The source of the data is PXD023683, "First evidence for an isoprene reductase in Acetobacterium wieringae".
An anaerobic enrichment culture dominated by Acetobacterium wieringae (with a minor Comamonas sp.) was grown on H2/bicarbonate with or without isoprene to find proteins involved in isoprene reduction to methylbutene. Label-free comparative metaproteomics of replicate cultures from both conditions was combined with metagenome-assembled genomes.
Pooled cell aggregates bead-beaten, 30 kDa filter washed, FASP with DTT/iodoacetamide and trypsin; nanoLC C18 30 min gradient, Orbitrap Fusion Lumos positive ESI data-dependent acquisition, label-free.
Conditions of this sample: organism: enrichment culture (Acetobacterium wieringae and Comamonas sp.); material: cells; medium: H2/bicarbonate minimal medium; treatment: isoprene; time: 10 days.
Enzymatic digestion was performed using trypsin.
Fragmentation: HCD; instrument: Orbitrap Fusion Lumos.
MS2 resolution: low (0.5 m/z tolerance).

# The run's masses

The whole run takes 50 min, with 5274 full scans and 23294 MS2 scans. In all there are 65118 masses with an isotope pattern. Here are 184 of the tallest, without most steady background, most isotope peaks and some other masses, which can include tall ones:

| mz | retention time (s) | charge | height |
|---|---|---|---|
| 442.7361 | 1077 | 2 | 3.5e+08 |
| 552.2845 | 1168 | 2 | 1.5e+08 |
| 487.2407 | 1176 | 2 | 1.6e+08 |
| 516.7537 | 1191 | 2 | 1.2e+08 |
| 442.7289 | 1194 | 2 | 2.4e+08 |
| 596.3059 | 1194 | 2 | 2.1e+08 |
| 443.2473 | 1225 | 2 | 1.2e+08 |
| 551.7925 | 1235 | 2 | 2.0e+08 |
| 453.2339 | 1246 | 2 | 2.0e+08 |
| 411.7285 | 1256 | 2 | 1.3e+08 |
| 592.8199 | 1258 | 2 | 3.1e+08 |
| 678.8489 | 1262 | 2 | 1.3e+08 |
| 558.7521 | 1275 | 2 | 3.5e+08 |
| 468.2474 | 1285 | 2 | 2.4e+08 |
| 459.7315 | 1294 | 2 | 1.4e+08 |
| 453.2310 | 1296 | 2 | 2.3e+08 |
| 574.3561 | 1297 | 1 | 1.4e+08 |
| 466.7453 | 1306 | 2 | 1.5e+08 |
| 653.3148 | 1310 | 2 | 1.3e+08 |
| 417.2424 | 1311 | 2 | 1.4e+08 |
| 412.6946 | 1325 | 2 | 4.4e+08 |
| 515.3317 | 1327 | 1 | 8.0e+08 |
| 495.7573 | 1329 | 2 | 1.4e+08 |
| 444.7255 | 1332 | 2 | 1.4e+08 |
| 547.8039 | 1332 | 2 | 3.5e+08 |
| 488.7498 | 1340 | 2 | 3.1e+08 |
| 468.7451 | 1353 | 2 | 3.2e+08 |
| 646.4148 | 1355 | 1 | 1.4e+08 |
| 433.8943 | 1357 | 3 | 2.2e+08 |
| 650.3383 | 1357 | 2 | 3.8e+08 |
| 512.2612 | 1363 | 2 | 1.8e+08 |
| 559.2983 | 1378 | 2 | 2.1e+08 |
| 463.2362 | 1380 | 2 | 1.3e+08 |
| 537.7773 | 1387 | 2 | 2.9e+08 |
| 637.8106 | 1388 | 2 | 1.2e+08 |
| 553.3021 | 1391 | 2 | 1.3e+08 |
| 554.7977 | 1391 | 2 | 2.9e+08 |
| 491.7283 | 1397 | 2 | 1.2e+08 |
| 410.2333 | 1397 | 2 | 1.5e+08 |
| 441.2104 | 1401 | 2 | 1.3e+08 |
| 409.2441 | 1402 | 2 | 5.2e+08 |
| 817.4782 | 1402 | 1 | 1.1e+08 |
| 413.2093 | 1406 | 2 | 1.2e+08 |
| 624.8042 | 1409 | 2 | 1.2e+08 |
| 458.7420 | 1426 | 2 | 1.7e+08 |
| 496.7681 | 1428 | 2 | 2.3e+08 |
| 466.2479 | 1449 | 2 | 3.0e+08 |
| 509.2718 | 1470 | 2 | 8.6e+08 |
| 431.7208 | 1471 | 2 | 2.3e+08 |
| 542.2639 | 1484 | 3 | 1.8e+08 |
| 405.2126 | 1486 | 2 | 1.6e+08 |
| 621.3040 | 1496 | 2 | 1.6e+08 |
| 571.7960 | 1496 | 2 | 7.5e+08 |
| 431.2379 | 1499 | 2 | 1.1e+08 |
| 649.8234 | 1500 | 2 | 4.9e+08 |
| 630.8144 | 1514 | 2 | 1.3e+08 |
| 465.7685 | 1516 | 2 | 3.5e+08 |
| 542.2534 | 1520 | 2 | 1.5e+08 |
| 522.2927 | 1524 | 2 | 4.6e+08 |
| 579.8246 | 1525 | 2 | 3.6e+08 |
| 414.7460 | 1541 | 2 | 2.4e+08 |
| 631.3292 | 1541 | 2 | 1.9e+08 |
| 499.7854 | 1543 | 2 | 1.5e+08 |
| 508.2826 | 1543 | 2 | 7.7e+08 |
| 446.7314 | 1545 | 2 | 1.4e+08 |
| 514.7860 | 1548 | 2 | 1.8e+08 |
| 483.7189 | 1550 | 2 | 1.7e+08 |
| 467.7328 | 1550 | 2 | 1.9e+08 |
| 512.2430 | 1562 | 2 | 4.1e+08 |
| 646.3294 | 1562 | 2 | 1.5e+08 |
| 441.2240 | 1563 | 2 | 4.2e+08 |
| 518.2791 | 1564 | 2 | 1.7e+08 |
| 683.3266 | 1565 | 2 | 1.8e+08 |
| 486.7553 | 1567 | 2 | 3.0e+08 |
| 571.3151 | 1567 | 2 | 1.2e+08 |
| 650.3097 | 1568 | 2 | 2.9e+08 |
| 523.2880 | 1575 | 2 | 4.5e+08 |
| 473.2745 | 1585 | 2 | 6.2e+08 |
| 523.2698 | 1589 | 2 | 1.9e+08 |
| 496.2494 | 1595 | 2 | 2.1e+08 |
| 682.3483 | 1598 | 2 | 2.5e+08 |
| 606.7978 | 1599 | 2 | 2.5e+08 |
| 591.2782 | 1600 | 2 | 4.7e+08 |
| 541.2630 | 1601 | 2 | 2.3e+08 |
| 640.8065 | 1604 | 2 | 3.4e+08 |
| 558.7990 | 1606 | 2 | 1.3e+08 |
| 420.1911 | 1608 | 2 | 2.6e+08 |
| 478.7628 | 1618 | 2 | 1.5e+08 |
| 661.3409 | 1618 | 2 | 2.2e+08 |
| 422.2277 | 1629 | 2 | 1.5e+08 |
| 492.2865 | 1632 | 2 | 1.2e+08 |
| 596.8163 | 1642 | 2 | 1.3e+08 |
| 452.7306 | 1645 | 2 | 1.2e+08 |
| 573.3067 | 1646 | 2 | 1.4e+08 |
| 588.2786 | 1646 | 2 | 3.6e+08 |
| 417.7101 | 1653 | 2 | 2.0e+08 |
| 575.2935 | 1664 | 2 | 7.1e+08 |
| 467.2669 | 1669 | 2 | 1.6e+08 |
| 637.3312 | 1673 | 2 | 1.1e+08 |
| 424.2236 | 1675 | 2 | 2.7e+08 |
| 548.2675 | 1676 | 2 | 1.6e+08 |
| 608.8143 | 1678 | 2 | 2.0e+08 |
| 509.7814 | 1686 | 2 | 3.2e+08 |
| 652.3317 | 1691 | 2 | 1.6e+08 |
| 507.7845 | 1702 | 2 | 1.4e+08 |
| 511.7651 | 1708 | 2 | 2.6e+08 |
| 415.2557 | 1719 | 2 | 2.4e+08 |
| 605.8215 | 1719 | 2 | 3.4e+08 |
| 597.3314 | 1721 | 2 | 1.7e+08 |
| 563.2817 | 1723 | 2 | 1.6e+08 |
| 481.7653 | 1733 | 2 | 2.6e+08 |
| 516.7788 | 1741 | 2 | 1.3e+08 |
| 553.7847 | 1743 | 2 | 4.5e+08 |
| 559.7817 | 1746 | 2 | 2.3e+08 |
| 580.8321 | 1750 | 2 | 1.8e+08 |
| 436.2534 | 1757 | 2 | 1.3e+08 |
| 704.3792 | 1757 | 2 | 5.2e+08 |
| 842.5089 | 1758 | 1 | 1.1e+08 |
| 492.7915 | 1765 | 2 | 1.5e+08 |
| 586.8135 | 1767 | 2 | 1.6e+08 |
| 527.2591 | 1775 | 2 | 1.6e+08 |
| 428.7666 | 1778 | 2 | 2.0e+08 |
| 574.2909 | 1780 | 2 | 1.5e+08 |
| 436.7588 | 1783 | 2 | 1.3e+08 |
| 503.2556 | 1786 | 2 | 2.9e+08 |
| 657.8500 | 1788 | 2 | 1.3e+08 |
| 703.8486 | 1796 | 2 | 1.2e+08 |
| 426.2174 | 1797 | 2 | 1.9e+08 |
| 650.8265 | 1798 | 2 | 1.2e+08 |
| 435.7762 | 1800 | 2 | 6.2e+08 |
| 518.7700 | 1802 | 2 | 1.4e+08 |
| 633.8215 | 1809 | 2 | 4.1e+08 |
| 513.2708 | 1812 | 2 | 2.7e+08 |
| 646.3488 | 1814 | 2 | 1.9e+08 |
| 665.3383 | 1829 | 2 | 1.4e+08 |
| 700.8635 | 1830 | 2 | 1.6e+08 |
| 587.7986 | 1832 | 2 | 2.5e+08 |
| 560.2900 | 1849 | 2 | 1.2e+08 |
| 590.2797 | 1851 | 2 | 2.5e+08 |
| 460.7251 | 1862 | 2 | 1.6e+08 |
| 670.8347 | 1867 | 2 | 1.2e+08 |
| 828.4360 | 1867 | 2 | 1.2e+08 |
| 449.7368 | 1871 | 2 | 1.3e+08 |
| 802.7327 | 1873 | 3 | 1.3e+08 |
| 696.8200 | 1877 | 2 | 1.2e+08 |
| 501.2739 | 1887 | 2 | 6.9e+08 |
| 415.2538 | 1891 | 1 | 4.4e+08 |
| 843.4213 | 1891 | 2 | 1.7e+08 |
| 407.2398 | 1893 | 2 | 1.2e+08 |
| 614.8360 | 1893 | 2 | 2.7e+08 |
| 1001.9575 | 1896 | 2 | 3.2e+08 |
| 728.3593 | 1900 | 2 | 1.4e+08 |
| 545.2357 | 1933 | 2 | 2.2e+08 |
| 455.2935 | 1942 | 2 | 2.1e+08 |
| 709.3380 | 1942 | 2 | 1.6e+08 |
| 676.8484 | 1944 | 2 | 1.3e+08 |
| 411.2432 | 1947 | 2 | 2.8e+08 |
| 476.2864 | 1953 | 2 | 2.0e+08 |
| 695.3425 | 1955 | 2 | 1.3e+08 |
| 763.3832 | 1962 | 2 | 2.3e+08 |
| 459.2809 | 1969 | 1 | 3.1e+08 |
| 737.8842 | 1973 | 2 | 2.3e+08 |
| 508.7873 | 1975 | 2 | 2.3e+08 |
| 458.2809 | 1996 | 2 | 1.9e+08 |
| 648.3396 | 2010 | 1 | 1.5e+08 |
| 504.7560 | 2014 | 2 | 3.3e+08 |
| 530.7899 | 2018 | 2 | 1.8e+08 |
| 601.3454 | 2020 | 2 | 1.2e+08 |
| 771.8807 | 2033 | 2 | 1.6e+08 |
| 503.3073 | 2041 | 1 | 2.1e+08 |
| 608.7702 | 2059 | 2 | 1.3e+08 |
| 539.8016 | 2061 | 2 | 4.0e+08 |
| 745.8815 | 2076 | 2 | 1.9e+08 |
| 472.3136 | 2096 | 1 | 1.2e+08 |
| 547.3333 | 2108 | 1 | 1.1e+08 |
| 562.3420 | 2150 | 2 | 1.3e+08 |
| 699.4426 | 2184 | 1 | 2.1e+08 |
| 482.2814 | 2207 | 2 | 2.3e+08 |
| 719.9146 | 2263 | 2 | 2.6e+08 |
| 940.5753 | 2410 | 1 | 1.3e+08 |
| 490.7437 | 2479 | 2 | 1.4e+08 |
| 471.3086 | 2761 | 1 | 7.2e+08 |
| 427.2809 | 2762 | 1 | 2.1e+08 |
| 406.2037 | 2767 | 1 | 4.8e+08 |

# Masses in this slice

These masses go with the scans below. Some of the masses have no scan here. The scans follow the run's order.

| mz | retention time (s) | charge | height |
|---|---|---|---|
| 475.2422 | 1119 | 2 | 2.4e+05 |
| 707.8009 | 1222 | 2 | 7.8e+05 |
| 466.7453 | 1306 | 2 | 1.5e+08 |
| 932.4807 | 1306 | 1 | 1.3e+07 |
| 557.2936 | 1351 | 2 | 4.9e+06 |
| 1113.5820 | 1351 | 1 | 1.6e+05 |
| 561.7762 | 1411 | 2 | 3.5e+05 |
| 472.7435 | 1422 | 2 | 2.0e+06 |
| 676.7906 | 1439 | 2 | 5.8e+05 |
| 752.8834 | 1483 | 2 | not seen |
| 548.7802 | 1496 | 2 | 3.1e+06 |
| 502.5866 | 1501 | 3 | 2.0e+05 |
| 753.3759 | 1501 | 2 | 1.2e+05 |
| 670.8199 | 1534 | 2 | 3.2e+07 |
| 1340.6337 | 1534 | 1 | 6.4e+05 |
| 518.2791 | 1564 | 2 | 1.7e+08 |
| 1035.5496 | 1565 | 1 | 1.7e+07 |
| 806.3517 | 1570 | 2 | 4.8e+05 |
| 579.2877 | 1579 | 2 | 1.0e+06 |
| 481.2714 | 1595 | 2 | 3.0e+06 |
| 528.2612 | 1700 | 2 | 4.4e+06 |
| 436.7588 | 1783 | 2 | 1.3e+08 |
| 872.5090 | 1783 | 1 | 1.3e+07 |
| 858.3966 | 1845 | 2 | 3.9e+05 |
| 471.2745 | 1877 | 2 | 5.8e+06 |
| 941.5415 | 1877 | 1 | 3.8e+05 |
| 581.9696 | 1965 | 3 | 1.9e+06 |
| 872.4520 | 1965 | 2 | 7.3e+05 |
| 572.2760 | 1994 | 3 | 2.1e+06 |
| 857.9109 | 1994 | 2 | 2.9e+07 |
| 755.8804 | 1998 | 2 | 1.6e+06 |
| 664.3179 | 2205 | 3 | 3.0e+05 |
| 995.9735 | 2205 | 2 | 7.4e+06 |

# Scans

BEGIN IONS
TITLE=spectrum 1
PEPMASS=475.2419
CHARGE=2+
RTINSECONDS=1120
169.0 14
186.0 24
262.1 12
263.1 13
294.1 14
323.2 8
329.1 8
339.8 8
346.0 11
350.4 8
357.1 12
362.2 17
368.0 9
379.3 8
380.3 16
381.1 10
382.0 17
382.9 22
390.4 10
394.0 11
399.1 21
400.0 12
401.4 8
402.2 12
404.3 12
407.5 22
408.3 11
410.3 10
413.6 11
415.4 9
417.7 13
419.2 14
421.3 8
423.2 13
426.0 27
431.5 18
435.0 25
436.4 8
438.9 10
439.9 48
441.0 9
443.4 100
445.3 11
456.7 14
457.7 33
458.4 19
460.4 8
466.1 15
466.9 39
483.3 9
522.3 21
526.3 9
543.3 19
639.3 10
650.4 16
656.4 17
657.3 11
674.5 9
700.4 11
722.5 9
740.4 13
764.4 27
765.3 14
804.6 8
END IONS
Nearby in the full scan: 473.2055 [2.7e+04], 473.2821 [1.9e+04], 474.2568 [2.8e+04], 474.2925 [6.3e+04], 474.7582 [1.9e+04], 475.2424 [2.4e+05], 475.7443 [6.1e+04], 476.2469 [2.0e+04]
Assignments: y2 at 294.1 | y4 at 522.3 | y5 at 650.4 | y6 at 764.4 | y6++ at 382.9 | y7++ at 439.9 | b2 at 186.0 | b5 at 543.3 | b6 at 656.4 | b4-H2O at 410.3 | b5-NH3 at 526.3 | b6-NH3 at 639.3 | y6 isotope at 765.3
Peptide call: ANNKDLM[+15.9949]K (confidence 95%)

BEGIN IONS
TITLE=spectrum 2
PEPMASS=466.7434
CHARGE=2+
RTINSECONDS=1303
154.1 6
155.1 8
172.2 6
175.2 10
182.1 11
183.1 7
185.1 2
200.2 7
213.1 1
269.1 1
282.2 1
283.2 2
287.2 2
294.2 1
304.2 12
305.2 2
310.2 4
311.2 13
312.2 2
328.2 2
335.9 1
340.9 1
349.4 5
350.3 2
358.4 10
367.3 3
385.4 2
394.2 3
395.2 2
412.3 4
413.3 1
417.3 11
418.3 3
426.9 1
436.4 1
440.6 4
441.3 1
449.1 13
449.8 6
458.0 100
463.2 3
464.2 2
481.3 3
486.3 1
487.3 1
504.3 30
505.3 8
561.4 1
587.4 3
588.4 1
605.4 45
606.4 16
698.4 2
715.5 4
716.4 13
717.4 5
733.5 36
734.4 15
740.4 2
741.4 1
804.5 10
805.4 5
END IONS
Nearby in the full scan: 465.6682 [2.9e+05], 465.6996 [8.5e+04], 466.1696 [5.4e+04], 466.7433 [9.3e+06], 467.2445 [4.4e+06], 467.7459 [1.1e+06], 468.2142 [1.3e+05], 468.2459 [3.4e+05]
Assignments: y1 at 175.2 | y2 at 304.2 | y3 at 417.3 | y4 at 504.3 | y5 at 605.4 | y6 at 733.5 | y6++ at 367.3 | y7 at 804.5 | b2 at 200.2 | b3 at 328.2 | y5-H2O at 587.4 | y6-H2O at 715.5 | y6-NH3 at 716.4 | y6-H2O++ at 358.4 | b2-H2O at 182.1 | b3-H2O at 310.2 | b3-NH3 at 311.2 | b4-NH3 at 412.3 | b7-H2O at 740.4 | a2 at 172.2 | parent-H2O++ at 458.0 | b4-NH3 isotope at 413.3 | y3 isotope at 418.3 | y4 isotope at 505.3 | y5 isotope at 606.4 | y6-NH3 isotope at 717.4 | y6 isotope at 734.4 | y7 isotope at 805.4
Peptide call: QAQTSIER (confidence 99%)

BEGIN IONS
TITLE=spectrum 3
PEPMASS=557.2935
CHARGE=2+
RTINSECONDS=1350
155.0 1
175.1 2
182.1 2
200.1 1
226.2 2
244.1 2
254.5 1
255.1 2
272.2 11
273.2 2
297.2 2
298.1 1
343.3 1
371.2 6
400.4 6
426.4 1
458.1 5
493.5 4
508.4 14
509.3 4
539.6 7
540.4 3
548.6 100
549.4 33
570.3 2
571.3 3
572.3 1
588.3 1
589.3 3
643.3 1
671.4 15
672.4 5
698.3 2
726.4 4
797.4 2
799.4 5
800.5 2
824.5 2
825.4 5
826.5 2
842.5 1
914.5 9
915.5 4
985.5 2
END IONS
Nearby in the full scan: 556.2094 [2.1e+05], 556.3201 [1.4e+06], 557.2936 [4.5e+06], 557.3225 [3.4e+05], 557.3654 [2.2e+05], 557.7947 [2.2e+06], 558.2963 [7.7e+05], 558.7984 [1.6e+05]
Assignments: y1 at 175.1 | y2 at 272.2 | y3 at 371.2 | y4 at 508.4 | y5 at 671.4 | y6 at 799.4 | y6++ at 400.4 | y7 at 914.5 | y8++ at 493.5 | b5-H2O at 588.3 | b5-NH3 at 589.3 | b6-NH3 at 726.4 | b7-NH3 at 825.4 | parent-H2O++ at 548.6 | y4 isotope at 509.3 | y5 isotope at 672.4 | y6 isotope at 800.5 | b7-NH3 isotope at 826.5 | y7 isotope at 915.5
Peptide call: QADKYHVPR (confidence 99%)

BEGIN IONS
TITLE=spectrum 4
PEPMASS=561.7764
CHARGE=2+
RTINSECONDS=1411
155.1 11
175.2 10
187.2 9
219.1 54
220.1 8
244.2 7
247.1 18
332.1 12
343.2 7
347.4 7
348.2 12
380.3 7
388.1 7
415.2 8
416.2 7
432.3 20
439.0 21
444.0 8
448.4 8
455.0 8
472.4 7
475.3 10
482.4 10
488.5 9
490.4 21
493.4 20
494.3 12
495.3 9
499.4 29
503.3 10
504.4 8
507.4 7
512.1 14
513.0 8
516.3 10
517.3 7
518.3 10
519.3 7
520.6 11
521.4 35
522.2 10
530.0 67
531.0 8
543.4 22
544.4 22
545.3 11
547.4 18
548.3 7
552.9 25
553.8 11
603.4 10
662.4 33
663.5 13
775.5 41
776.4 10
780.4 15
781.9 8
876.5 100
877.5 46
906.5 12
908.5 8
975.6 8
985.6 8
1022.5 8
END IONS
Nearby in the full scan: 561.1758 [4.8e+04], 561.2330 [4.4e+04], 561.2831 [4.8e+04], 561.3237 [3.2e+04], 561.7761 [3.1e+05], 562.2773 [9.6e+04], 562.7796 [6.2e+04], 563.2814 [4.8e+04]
Assignments: y1 at 175.2 | y3 at 432.3 | y4 at 547.4 | y5 at 662.4 | y6 at 775.5 | y6++ at 388.1 | y7 at 876.5 | y7++ at 439.0 | y8 at 975.6 | y8++ at 488.5 | b2 at 247.1 | b3 at 348.2 | a2 at 219.1 | parent-H2O++ at 552.9 | y5 isotope at 663.5 | y6 isotope at 776.4 | y7 isotope at 877.5
Peptide call: M[+15.9949]VTLDDKER (confidence 99%)

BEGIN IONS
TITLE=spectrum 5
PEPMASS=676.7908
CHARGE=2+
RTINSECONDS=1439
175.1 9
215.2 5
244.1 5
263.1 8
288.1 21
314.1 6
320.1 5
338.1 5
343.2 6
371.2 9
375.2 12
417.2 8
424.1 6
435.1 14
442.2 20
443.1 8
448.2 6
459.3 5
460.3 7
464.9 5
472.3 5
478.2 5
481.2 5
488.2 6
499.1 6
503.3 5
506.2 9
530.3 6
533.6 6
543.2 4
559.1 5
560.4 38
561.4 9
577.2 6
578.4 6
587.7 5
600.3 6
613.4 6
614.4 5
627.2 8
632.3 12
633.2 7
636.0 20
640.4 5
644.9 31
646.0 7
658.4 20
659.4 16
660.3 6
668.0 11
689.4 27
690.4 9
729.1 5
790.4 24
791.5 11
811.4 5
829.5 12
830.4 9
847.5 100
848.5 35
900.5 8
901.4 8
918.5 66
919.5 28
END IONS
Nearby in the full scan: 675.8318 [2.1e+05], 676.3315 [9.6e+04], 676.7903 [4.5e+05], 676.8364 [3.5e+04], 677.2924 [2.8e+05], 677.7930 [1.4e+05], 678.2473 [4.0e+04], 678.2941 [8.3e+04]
Assignments: y1 at 175.1 | y3 at 375.2 | y4 at 503.3 | y5 at 560.4 | y6 at 689.4 | y7 at 790.4 | y8 at 847.5 | y9 at 918.5 | b3 at 288.1 | b4 at 435.1 | b5 at 506.2 | y5-NH3 at 543.2 | y8-H2O at 829.5 | y9-H2O at 900.5 | y9-NH3 at 901.4 | b4-H2O at 417.2 | b5-H2O at 488.2 | a5 at 478.2 | parent-H2O++ at 668.0 | y5 isotope at 561.4 | y6 isotope at 690.4 | y7 isotope at 791.5 | y8 isotope at 848.5 | y9 isotope at 919.5
Peptide call: N[+0.9840]GDM[+15.9949]AGTEGQSLR (confidence 98%)

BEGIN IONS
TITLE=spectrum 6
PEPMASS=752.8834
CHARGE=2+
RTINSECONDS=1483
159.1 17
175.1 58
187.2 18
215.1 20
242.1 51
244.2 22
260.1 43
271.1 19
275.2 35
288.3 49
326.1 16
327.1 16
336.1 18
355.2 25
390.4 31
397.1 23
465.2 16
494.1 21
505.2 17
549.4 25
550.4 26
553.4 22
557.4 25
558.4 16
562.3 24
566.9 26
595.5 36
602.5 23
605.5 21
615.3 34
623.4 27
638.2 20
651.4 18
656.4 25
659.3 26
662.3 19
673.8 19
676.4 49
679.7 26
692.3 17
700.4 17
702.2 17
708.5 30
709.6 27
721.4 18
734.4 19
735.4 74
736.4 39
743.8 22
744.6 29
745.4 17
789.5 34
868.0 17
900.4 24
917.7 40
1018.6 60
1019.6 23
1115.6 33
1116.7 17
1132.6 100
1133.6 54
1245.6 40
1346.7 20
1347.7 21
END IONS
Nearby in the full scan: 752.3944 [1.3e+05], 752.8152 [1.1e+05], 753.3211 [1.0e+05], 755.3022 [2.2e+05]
Assignments: y2 at 275.2 | y3 at 390.4 | y4 at 505.2 | y5 at 562.3 | y6 at 676.4 | y7 at 789.5 | y8 at 917.7 | y9 at 1018.6 | y10 at 1132.6 | y10++ at 566.9 | y11 at 1245.6 | y11++ at 623.4 | y12 at 1346.7 | y12++ at 673.8 | b2 at 159.1 | b3 at 260.1 | b11 at 1115.6 | y6-NH3 at 659.3 | b3-H2O at 242.1 | b4-H2O at 355.2 | parent-H2O++ at 743.8 | y9 isotope at 1019.6 | b11 isotope at 1116.7 | y10 isotope at 1133.6 | y12 isotope at 1347.7
Peptide call: SATLNTQLNGDDKK (confidence 99%)

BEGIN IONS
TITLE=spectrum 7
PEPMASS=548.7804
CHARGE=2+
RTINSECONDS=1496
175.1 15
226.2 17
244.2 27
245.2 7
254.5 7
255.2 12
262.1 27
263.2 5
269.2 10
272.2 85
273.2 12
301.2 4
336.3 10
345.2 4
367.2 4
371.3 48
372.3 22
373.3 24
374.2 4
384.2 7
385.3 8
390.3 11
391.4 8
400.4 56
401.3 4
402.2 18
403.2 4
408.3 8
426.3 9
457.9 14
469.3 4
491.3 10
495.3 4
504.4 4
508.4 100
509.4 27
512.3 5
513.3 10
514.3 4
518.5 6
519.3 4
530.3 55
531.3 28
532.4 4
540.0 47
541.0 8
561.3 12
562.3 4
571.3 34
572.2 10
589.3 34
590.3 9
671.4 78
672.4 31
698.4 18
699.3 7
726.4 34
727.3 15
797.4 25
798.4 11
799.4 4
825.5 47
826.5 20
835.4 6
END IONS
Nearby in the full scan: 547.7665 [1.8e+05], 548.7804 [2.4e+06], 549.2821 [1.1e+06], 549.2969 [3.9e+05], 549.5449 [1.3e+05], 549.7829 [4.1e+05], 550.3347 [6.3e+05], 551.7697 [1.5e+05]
Against scan 3, the neutral mass is about 17.03 Da lighter. Recurring here: that scan's y1, y2, y3, y4, y5 and y6++.
Assignments: y1 at 175.1 | y2 at 272.2 | y3 at 371.3 | y4 at 508.4 | y5 at 671.4 | y5++ at 336.3 | y6++ at 400.4 | y7++ at 457.9 | b4 at 426.3 | b5 at 589.3 | b6 at 726.4 | b7 at 825.5 | y4-NH3 at 491.3 | b4-H2O at 408.3 | b5-H2O at 571.3 | a5 at 561.3 | a6 at 698.4 | a7 at 797.4 | parent-H2O++ at 540.0 | y4 isotope at 509.4 | b5 isotope at 590.3 | y5 isotope at 672.4 | b6 isotope at 727.3 | b7 isotope at 826.5
Peptide call: [-17.0265]-QADKYHVPR (confidence 99%)

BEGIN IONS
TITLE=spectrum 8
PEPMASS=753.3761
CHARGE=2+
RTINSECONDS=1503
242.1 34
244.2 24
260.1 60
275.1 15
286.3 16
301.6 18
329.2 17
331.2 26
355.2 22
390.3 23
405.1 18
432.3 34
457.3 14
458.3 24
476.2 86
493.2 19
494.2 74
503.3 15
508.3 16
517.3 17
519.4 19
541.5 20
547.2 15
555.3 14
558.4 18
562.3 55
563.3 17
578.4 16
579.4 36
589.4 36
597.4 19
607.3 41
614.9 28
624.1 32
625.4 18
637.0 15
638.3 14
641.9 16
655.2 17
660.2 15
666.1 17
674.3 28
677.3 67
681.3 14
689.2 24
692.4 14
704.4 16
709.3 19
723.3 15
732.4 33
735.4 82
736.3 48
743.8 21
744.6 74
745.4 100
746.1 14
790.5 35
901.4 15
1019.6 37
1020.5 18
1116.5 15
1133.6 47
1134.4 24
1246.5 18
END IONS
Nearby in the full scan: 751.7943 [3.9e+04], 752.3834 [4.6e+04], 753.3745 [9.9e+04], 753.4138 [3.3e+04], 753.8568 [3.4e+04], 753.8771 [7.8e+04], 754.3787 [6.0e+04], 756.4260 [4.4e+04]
Relative to scan 6, the neutral mass is about 0.99 Da heavier. Recurring here: scan 6's b3, y3 and y5.
Assignments: y3 at 390.3 | y5 at 562.3 | y6 at 677.3 | y7 at 790.5 | y9 at 1019.6 | y10 at 1133.6 | y11++ at 624.1 | b3 at 260.1 | b11 at 1116.5 | b3-H2O at 242.1 | b4-H2O at 355.2 | parent-H2O++ at 744.6 | y5 isotope at 563.3 | y9 isotope at 1020.5 | y10 isotope at 1134.4
Peptide call: SATLNTQLN[+0.9840]GDDKK (confidence 95%)

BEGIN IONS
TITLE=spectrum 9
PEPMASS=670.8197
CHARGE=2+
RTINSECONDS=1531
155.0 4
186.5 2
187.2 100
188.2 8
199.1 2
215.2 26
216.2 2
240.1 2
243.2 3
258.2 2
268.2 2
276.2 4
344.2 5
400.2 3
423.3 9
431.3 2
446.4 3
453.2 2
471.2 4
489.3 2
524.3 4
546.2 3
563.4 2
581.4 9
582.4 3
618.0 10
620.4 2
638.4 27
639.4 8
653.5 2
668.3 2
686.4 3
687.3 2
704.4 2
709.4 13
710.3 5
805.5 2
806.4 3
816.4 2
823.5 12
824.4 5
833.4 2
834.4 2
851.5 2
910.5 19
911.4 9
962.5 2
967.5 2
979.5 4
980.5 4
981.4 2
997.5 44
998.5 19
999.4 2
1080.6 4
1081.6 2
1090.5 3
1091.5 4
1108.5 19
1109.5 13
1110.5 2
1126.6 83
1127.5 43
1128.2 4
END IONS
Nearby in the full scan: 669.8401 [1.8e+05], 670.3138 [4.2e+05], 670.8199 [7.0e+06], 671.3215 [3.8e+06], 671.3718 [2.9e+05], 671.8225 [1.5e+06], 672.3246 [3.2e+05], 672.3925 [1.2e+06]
Assignments: y2 at 276.2 | y3 at 423.3 | y4 at 524.3 | y5 at 581.4 | y6 at 638.4 | y7 at 709.4 | y8 at 823.5 | y9 at 910.5 | y10 at 997.5 | y11 at 1126.6 | b2 at 215.2 | b3 at 344.2 | b4 at 431.3 | y2-H2O at 258.2 | y8-H2O at 805.5 | y8-NH3 at 806.4 | y10-H2O at 979.5 | y10-NH3 at 980.5 | y11-H2O at 1108.5 | b7-NH3 at 686.4 | a2 at 187.2 | y5 isotope at 582.4 | y6 isotope at 639.4 | y7 isotope at 710.3 | y8 isotope at 824.4 | y9 isotope at 911.4 | y10-NH3 isotope at 981.4 | y10 isotope at 998.5 | y11 isotope at 1127.5
Peptide call: TIESSNAGGTFEK (confidence 99%)

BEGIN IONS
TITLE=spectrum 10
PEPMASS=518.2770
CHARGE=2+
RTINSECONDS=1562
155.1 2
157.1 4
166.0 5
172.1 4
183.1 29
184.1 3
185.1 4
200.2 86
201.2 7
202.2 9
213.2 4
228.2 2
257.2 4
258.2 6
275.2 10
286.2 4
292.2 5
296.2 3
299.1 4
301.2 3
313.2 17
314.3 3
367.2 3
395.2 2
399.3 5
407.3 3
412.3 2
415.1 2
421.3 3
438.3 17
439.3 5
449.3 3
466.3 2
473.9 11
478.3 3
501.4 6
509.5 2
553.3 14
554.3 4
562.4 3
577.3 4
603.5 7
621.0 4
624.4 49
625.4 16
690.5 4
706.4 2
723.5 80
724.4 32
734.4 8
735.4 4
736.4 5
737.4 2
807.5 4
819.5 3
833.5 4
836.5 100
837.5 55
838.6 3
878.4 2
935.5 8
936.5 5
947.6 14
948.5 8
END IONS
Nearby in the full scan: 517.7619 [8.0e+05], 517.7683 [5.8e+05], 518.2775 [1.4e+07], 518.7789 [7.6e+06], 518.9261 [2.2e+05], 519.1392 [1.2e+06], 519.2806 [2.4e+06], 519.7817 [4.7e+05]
Assignments: y2 at 275.2 | y3 at 438.3 | y4 at 553.3 | y5 at 624.4 | y6 at 723.5 | y7 at 836.5 | b2 at 200.2 | b3 at 313.2 | b4 at 412.3 | y2-H2O at 257.2 | y2-NH3 at 258.2 | y3-NH3 at 421.3 | y6-NH3 at 706.4 | y7-NH3 at 819.5 | y8-NH3 at 947.6 | y8-H2O++ at 473.9 | b2-NH3 at 183.1 | b3-NH3 at 296.2 | b4-NH3 at 395.2 | b5-NH3 at 466.3 | a2 at 172.1 | y3 isotope at 439.3 | y4 isotope at 554.3 | y5 isotope at 625.4 | y6 isotope at 724.4 | y7 isotope at 837.5 | y8-NH3 isotope at 948.5
Peptide call: AQIVADYQK (confidence 99%)

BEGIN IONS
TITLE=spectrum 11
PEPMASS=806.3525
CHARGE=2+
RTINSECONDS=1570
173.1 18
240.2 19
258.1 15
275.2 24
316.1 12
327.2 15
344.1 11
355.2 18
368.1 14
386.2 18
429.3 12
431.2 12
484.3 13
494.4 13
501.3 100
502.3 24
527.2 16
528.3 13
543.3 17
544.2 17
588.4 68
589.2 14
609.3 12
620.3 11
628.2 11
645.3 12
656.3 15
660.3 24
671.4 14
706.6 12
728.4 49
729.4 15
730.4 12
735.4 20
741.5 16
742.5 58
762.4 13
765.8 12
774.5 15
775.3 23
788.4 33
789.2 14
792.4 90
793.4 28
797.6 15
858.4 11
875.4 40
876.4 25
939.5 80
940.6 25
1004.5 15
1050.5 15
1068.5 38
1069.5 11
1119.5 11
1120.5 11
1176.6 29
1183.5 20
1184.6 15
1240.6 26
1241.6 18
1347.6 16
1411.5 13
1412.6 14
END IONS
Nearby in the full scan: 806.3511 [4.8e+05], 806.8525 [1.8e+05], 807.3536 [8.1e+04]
Assignments: y2 at 275.2 | y4 at 501.3 | y5 at 588.4 | y6 at 735.4 | y7 at 792.4 | y8 at 939.5 | y9 at 1068.5 | y10 at 1183.5 | y11 at 1240.6 | y13 at 1411.5 | y13++ at 706.6 | b3 at 258.1 | b5 at 429.3 | b6 at 544.2 | y9-H2O at 1050.5 | b3-H2O at 240.2 | b4-NH3 at 355.2 | b6-NH3 at 527.2 | b7-NH3 at 656.3 | a2 at 173.1 | a7 at 645.3 | parent-H2O++ at 797.6 | y4 isotope at 502.3 | y5 isotope at 589.2 | y7 isotope at 793.4 | y8 isotope at 940.6 | y9 isotope at 1069.5 | y10 isotope at 1184.6 | y11 isotope at 1241.6 | y13 isotope at 1412.6
Peptide call: LSGNGDEFGM[+15.9949]SPEQK (confidence 99%)

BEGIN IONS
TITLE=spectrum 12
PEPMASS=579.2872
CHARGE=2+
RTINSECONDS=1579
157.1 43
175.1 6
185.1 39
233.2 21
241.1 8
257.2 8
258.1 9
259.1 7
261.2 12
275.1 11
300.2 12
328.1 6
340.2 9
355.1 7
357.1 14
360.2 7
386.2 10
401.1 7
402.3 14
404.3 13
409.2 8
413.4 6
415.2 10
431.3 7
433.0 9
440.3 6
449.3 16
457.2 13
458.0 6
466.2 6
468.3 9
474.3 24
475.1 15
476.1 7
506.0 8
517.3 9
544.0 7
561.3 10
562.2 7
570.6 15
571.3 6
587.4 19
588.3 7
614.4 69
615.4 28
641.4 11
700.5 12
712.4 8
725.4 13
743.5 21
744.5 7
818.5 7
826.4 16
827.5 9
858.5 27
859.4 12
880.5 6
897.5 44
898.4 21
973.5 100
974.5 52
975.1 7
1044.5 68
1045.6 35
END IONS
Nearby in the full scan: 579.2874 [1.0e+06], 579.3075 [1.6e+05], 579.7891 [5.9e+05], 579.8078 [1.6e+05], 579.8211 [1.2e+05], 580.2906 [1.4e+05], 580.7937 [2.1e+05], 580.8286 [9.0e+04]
Assignments: y2 at 275.1 | y3 at 404.3 | y4 at 517.3 | y5 at 614.4 | y6 at 743.5 | y7 at 858.5 | y8 at 973.5 | y9 at 1044.5 | b2 at 185.1 | b3 at 300.2 | b4 at 415.2 | b6 at 641.4 | y2-H2O at 257.2 | y2-NH3 at 258.1 | y3-H2O at 386.2 | y6-H2O at 725.4 | a2 at 157.1 | parent-H2O++ at 570.6 | y5 isotope at 615.4 | y6 isotope at 744.5 | y7 isotope at 859.4 | y8 isotope at 974.5 | y9 isotope at 1045.6
Peptide call: LADDEPLEQK (confidence 99%)

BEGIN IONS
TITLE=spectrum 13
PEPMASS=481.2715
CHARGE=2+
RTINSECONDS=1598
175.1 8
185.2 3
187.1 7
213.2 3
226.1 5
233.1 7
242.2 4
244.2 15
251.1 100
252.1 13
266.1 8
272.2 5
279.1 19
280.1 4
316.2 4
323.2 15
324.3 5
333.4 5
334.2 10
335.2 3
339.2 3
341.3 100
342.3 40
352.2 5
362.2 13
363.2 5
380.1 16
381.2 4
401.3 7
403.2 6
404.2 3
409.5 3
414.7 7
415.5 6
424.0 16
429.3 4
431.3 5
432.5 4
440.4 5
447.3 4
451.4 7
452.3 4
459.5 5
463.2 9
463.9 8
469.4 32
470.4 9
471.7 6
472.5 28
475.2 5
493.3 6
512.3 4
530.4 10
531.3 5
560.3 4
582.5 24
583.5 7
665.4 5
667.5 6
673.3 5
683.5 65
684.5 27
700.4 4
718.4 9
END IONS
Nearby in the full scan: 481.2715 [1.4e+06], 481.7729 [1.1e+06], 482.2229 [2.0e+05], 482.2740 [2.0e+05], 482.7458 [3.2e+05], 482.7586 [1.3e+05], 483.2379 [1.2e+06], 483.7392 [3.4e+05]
Assignments: y2 at 244.2 | y3 at 341.3 | y4 at 469.4 | y5 at 582.5 | y6 at 683.5 | y7++ at 424.0 | b2 at 279.1 | b3 at 380.1 | b4 at 493.3 | b6 at 718.4 | y2-H2O at 226.1 | y3-H2O at 323.2 | y6-H2O at 665.4 | b3-H2O at 362.2 | b4-H2O at 475.2 | b6-H2O at 700.4 | a2 at 251.1 | a3 at 352.2 | parent-H2O++ at 472.5 | b3 isotope at 381.2 | y4 isotope at 470.4 | y5 isotope at 583.5 | y6 isotope at 684.5
Peptide call: DYTIKPPK (confidence 99%)

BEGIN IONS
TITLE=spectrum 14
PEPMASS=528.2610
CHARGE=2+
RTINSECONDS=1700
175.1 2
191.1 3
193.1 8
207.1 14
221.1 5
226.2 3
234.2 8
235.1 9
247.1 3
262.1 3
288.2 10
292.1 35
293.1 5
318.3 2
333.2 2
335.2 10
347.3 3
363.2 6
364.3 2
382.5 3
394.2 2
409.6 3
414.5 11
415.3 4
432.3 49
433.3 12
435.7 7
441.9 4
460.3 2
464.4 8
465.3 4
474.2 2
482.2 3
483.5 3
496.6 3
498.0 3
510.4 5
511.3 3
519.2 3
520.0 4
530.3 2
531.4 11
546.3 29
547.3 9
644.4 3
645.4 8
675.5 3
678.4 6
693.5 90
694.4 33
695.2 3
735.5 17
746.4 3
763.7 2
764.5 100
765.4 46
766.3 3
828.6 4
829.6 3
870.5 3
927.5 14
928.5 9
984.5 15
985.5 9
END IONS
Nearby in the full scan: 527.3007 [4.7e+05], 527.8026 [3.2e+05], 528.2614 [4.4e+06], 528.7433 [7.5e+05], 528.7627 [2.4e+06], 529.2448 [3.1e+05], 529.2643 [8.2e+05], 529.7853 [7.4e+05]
Assignments: y2 at 234.2 | y3 at 335.2 | y4 at 432.3 | y5 at 546.3 | y6 at 693.5 | y6++ at 347.3 | y7 at 764.5 | y8 at 927.5 | y8++ at 464.4 | y9 at 984.5 | b3 at 292.1 | b4 at 363.2 | b5 at 510.4 | y3-NH3 at 318.3 | y6-H2O at 675.5 | y7-H2O at 746.4 | b4 isotope at 364.3 | y4 isotope at 433.3 | y5 isotope at 547.3 | y6 isotope at 694.4 | y7 isotope at 765.4 | y8 isotope at 928.5 | y9 isotope at 985.5
Peptide call: AGYAFNPTSK (confidence 99%)

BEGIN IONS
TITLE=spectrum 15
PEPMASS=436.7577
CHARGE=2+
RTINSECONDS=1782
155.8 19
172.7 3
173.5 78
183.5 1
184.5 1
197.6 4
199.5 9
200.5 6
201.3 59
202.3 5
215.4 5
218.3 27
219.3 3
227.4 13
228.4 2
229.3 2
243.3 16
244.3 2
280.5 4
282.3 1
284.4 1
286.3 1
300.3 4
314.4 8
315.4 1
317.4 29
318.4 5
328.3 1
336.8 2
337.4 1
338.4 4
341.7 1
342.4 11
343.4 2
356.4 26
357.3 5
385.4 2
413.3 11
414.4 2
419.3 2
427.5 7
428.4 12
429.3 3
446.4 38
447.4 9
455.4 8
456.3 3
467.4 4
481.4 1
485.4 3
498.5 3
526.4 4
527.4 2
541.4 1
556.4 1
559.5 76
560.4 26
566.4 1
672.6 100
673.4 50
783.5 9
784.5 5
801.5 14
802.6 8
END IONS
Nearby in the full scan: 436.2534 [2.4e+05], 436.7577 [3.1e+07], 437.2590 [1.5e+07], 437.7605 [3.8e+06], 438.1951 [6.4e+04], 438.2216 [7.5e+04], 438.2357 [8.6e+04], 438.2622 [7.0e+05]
Assignments: y2 at 218.3 | y3 at 317.4 | y4 at 446.4 | y5 at 559.5 | y5++ at 280.5 | y6 at 672.6 | y7 at 801.5 | b2 at 201.3 | b3 at 314.4 | b4 at 427.5 | y3-NH3 at 300.3 | y7-H2O at 783.5 | y4 isotope at 447.4 | y5 isotope at 560.4 | y6 isotope at 673.4 | y7 isotope at 802.6
Peptide call: AEILEVAK (confidence 99%)

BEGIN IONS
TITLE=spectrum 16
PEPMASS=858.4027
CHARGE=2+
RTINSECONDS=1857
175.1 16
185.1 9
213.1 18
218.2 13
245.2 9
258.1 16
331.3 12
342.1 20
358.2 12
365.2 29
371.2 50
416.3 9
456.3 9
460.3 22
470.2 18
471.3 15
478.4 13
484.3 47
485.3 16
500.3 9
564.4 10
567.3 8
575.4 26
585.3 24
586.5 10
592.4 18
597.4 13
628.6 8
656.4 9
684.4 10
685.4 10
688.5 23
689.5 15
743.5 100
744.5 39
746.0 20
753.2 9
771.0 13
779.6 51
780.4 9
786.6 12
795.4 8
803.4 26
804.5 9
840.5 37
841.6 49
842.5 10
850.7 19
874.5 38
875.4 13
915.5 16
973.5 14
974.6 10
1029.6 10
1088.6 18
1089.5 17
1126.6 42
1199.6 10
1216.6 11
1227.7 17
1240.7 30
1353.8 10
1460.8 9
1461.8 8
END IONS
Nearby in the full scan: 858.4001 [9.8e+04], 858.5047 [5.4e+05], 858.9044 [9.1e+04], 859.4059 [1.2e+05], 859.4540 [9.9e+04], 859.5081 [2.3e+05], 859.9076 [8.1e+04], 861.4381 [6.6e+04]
Assignments: y2 at 218.2 | y3 at 331.3 | y4 at 460.3 | y5 at 575.4 | y6 at 688.5 | y7 at 803.4 | y8 at 874.5 | y9 at 973.5 | y10 at 1088.6 | y11 at 1216.6 | y13 at 1460.8 | y14++ at 779.6 | b4 at 371.2 | b5 at 500.3 | b7 at 743.5 | y11-NH3 at 1199.6 | b7 isotope at 744.5 | y7 isotope at 804.5 | y8 isotope at 875.4 | y9 isotope at 974.6 | y13 isotope at 1461.8
Peptide call: GTPDEQDVADLN[+0.9840]ELAK (confidence 99%)

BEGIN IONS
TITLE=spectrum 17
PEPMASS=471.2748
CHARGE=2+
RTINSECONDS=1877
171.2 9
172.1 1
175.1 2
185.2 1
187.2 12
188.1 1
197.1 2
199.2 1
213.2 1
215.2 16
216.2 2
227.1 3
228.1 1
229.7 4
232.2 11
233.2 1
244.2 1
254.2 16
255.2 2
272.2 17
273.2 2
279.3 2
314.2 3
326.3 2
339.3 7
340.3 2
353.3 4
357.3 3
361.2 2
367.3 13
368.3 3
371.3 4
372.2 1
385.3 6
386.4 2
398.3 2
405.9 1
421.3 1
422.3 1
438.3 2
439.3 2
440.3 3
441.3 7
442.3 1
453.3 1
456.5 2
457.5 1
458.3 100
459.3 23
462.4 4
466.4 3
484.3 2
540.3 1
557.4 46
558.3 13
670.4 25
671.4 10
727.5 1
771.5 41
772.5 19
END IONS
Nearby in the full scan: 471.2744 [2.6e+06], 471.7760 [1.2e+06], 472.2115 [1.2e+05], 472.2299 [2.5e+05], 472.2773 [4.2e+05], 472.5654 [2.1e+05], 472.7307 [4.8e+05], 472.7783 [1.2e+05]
Assignments: y1 at 175.1 | y2 at 232.2 | y4 at 458.3 | y4++ at 229.7 | y5 at 557.4 | y5++ at 279.3 | y6 at 670.4 | y7 at 771.5 | b2 at 171.2 | b3 at 272.2 | b4 at 385.3 | y2-NH3 at 215.2 | y4-H2O at 440.3 | y4-NH3 at 441.3 | b3-H2O at 254.2 | b4-H2O at 367.3 | b5-H2O at 466.4 | a4 at 357.3 | parent-H2O++ at 462.4 | b4 isotope at 386.4 | y4-NH3 isotope at 442.3 | y4 isotope at 459.3 | y5 isotope at 558.3 | y6 isotope at 671.4 | y7 isotope at 772.5
Peptide call: GITLVPEGR (confidence 99%)

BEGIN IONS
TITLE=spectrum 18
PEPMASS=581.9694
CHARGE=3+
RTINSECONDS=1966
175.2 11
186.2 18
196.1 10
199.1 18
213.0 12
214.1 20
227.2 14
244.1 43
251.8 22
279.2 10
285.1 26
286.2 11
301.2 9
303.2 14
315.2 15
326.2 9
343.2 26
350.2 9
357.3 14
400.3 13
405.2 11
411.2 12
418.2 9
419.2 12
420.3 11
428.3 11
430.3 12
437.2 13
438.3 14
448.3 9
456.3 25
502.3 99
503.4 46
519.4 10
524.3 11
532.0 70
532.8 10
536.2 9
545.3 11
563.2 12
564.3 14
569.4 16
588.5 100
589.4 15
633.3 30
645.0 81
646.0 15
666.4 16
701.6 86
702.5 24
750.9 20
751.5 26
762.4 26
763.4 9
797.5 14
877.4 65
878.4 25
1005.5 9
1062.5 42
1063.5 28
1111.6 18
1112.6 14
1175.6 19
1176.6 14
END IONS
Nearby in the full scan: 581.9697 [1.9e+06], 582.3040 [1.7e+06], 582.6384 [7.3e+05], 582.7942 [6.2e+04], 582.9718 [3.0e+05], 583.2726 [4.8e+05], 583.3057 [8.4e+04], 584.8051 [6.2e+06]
Assignments: y1 at 175.2 | y3 at 405.2 | y4 at 502.3 | y4++ at 251.8 | y5 at 633.3 | y6 at 762.4 | y7 at 877.4 | y8 at 1005.5 | y9 at 1062.5 | y9++ at 532.0 | y10 at 1175.6 | y10++ at 588.5 | y11++ at 645.0 | y12++ at 701.6 | y13++ at 750.9 | b3 at 244.1 | b4 at 343.2 | b5 at 456.3 | b6 at 569.4 | b11 at 1111.6 | b5-H2O at 438.3 | a4 at 315.2 | a5 at 428.3 | y6 isotope at 763.4 | y7 isotope at 878.4 | y9 isotope at 1063.5 | b11 isotope at 1112.6 | y10 isotope at 1176.6
Peptide call: GGEVLILGKDEMPTER (confidence 99%)

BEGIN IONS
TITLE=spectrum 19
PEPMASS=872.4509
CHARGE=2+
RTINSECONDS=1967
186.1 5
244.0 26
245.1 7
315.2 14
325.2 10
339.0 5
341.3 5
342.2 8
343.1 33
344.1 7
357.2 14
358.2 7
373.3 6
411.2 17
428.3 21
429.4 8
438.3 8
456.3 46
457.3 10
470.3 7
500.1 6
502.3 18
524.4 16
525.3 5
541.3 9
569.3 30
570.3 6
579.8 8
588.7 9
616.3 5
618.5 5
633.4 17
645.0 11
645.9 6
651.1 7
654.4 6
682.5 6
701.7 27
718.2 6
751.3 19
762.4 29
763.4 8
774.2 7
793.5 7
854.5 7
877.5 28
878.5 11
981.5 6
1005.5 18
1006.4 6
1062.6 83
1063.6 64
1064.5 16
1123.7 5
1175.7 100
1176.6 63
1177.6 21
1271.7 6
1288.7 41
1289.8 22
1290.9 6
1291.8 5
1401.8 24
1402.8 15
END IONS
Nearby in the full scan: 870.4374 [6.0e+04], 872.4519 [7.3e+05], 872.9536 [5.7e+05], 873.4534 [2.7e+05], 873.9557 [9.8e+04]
The same neutral mass as scan 18, in a different charge state and at about the same time. Recurring here: that scan's y6, y7, y8, y9, y10, y10++, y11++ and y12++.
Assignments: y4 at 502.3 | y5 at 633.4 | y6 at 762.4 | y7 at 877.5 | y8 at 1005.5 | y9 at 1062.6 | y10 at 1175.7 | y10++ at 588.7 | y11 at 1288.7 | y11++ at 645.0 | y12 at 1401.8 | y12++ at 701.7 | b3 at 244.0 | b4 at 343.1 | b5 at 456.3 | b6 at 569.3 | b7 at 682.5 | y5-NH3 at 616.3 | y11-NH3 at 1271.7 | b4-H2O at 325.2 | b5-H2O at 438.3 | a4 at 315.2 | a5 at 428.3 | a6 at 541.3 | a7 at 654.4 | b5 isotope at 457.3 | b6 isotope at 570.3 | y6 isotope at 763.4 | y7 isotope at 878.5 | y8 isotope at 1006.4 | y9 isotope at 1063.6 | y10 isotope at 1176.6 | y11 isotope at 1289.8 | y12 isotope at 1402.8
Peptide call: GGEVLILGKDEMPTER (confidence 99%)

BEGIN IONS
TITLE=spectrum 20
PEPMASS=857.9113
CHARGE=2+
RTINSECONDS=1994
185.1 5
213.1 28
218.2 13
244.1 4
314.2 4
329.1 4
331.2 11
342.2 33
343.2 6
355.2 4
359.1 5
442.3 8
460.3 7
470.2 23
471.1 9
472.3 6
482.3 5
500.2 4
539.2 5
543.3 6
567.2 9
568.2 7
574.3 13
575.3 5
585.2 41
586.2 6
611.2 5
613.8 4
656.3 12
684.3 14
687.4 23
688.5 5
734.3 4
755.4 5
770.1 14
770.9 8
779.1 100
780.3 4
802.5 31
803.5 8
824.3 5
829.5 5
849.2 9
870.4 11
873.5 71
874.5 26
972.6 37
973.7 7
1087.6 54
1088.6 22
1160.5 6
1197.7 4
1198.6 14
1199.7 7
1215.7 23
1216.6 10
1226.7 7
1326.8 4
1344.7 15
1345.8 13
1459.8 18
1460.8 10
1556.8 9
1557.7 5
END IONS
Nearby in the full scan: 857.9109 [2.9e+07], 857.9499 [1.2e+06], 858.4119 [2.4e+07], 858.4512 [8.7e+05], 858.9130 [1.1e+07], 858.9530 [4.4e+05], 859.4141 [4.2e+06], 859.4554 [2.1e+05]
Against scan 16, the neutral mass is about 0.98 Da lighter. Recurring here: that scan's b5, y2, y3, y4 and y14++.
Assignments: y2 at 218.2 | y3 at 331.2 | y4 at 460.3 | y5 at 574.3 | y6 at 687.4 | y7 at 802.5 | y8 at 873.5 | y9 at 972.6 | y10 at 1087.6 | y11 at 1215.7 | y12 at 1344.7 | y13 at 1459.8 | y14 at 1556.8 | y14++ at 779.1 | y15++ at 829.5 | b5 at 500.2 | y3-NH3 at 314.2 | y4-H2O at 442.3 | y11-H2O at 1197.7 | y11-NH3 at 1198.6 | y12-H2O at 1326.8 | y14-H2O++ at 770.1 | b5-H2O at 482.3 | b6-NH3 at 611.2 | b8-H2O at 824.3 | parent-H2O++ at 849.2 | y5 isotope at 575.3 | y6 isotope at 688.5 | y7 isotope at 803.5 | y8 isotope at 874.5 | y9 isotope at 973.7 | y10 isotope at 1088.6 | y11-NH3 isotope at 1199.7 | y11 isotope at 1216.6 | y12 isotope at 1345.8 | y13 isotope at 1460.8 | y14 isotope at 1557.7
Peptide call: GTPDEQDVADLNELAK (confidence 99%)

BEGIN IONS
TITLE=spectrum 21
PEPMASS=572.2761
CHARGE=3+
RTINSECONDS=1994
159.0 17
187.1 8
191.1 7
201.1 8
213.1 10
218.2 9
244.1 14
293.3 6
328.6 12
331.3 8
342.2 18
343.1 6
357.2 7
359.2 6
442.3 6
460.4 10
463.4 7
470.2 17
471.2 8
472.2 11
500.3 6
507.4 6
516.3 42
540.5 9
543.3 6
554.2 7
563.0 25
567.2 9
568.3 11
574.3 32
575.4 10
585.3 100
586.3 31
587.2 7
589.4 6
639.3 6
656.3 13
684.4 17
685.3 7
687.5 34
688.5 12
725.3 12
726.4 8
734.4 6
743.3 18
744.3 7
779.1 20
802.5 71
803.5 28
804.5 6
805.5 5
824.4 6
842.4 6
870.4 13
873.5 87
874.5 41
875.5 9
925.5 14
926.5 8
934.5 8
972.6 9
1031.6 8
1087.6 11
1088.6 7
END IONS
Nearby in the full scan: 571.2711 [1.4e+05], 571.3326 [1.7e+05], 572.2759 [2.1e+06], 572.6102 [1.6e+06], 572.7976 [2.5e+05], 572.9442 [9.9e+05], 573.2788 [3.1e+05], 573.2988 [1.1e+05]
Same neutral mass as scan 20, in a different charge state and at about the same time. Recurring here: that scan's y4, y5, y6, y7, y8, y9, y10 and y14++.
Assignments: y2 at 218.2 | y3 at 331.3 | y4 at 460.4 | y5 at 574.3 | y6 at 687.5 | y7 at 802.5 | y8 at 873.5 | y9 at 972.6 | y10 at 1087.6 | y14++ at 779.1 | b2 at 159.0 | b5 at 500.3 | b7 at 743.3 | b8 at 842.4 | y2-NH3 at 201.1 | y4-H2O at 442.3 | b7-H2O at 725.3 | b8-H2O at 824.4 | a5 at 472.2 | y5 isotope at 575.4 | y6 isotope at 688.5 | b7 isotope at 744.3 | y7 isotope at 803.5 | y8 isotope at 874.5 | y10 isotope at 1088.6
Peptide call: GTPDEQDVADLNELAK (confidence 99%)

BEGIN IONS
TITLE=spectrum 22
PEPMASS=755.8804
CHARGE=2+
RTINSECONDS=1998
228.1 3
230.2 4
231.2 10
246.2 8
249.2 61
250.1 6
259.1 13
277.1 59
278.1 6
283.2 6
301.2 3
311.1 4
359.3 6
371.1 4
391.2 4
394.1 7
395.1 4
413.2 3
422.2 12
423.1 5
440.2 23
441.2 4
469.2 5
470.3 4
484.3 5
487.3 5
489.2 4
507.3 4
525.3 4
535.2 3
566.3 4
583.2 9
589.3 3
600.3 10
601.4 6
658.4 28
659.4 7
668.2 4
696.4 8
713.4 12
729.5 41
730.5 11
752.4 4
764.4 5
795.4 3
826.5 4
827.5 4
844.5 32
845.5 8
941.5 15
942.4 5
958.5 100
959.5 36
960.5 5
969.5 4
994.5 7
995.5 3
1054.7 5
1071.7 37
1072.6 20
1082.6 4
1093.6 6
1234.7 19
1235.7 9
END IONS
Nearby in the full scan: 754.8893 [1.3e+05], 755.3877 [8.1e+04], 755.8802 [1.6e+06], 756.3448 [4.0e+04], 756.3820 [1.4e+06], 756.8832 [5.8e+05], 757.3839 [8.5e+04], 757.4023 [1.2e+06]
Assignments: y2 at 246.2 | y3 at 359.3 | y4 at 487.3 | y5 at 601.4 | y6 at 658.4 | y7 at 729.5 | y8 at 844.5 | y9 at 958.5 | y10 at 1071.7 | y11 at 1234.7 | b2 at 277.1 | b3 at 440.2 | y2-H2O at 228.1 | y8-H2O at 826.5 | y9-NH3 at 941.5 | y10-NH3 at 1054.7 | b2-H2O at 259.1 | b3-H2O at 422.2 | b6-H2O at 764.4 | a2 at 249.2 | a4 at 525.3 | b3-H2O isotope at 423.1 | b3 isotope at 441.2 | y6 isotope at 659.4 | y7 isotope at 730.5 | y8 isotope at 845.5 | y9-NH3 isotope at 942.4 | y9 isotope at 959.5 | y10 isotope at 1072.6 | y11 isotope at 1235.7
Peptide call: EFYINDAGNQIVK (confidence 99%)

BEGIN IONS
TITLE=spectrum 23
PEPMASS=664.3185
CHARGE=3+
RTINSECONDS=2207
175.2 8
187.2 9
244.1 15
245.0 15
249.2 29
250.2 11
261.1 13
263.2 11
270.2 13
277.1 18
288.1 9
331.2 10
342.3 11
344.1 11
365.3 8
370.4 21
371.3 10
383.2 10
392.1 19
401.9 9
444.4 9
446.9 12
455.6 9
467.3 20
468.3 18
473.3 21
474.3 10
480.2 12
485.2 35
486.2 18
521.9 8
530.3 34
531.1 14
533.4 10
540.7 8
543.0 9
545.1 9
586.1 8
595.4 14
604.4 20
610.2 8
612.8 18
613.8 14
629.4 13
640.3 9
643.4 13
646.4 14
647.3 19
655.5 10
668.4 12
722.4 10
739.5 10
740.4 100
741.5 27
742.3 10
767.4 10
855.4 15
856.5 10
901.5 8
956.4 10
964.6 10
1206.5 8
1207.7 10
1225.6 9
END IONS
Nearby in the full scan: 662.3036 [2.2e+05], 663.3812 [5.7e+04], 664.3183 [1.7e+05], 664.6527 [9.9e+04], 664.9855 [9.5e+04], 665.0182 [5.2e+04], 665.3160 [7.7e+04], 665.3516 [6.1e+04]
Assignments: y2 at 261.1 | y4 at 473.3 | y5 at 530.3 | y6 at 643.4 | y7 at 740.4 | y8 at 855.4 | y9 at 956.4 | y12++ at 612.8 | b2 at 277.1 | b5 at 668.4 | b6 at 767.4 | y2-NH3 at 244.1 | a2 at 249.2 | a5 at 640.3 | y7-H2O or b13-H2O++ at 722.4 | y5 isotope at 531.1 | y7 isotope at 741.5 | y8 isotope at 856.5
Peptide call: YLFDEVPGNTDPLGPDNK (confidence 99%)

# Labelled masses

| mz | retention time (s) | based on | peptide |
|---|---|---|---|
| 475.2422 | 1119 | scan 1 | ANNKDLM[+15.9949]K |
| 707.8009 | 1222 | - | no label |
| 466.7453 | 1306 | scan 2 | QAQTSIER |
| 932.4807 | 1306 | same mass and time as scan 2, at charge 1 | QAQTSIER |
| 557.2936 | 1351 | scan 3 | QADKYHVPR |
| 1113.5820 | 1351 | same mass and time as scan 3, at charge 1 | QADKYHVPR |
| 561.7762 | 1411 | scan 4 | M[+15.9949]VTLDDKER |
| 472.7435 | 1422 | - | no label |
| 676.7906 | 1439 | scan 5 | N[+0.9840]GDM[+15.9949]AGTEGQSLR |
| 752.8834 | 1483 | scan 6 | SATLNTQLNGDDKK |
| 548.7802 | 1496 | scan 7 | [-17.0265]-QADKYHVPR |
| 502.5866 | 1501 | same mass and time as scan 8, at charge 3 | SATLNTQLN[+0.9840]GDDKK |
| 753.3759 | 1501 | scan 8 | SATLNTQLN[+0.9840]GDDKK |
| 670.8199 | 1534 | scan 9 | TIESSNAGGTFEK |
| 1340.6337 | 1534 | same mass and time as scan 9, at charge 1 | TIESSNAGGTFEK |
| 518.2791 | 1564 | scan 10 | AQIVADYQK |
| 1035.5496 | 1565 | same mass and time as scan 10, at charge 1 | AQIVADYQK |
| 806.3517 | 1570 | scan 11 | LSGNGDEFGM[+15.9949]SPEQK |
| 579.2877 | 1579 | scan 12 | LADDEPLEQK |
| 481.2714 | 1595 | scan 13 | DYTIKPPK |
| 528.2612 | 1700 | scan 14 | AGYAFNPTSK |
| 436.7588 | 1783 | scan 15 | AEILEVAK |
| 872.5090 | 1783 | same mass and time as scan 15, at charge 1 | AEILEVAK |
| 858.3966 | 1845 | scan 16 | GTPDEQDVADLN[+0.9840]ELAK |
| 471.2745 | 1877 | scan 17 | GITLVPEGR |
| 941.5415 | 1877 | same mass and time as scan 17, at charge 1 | GITLVPEGR |
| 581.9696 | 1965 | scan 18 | GGEVLILGKDEMPTER |
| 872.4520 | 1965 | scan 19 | GGEVLILGKDEMPTER |
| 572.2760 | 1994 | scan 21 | GTPDEQDVADLNELAK |
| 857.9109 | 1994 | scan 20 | GTPDEQDVADLNELAK |
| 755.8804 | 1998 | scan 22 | EFYINDAGNQIVK |
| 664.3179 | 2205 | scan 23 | YLFDEVPGNTDPLGPDNK |
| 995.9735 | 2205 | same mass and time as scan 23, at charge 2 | YLFDEVPGNTDPLGPDNK |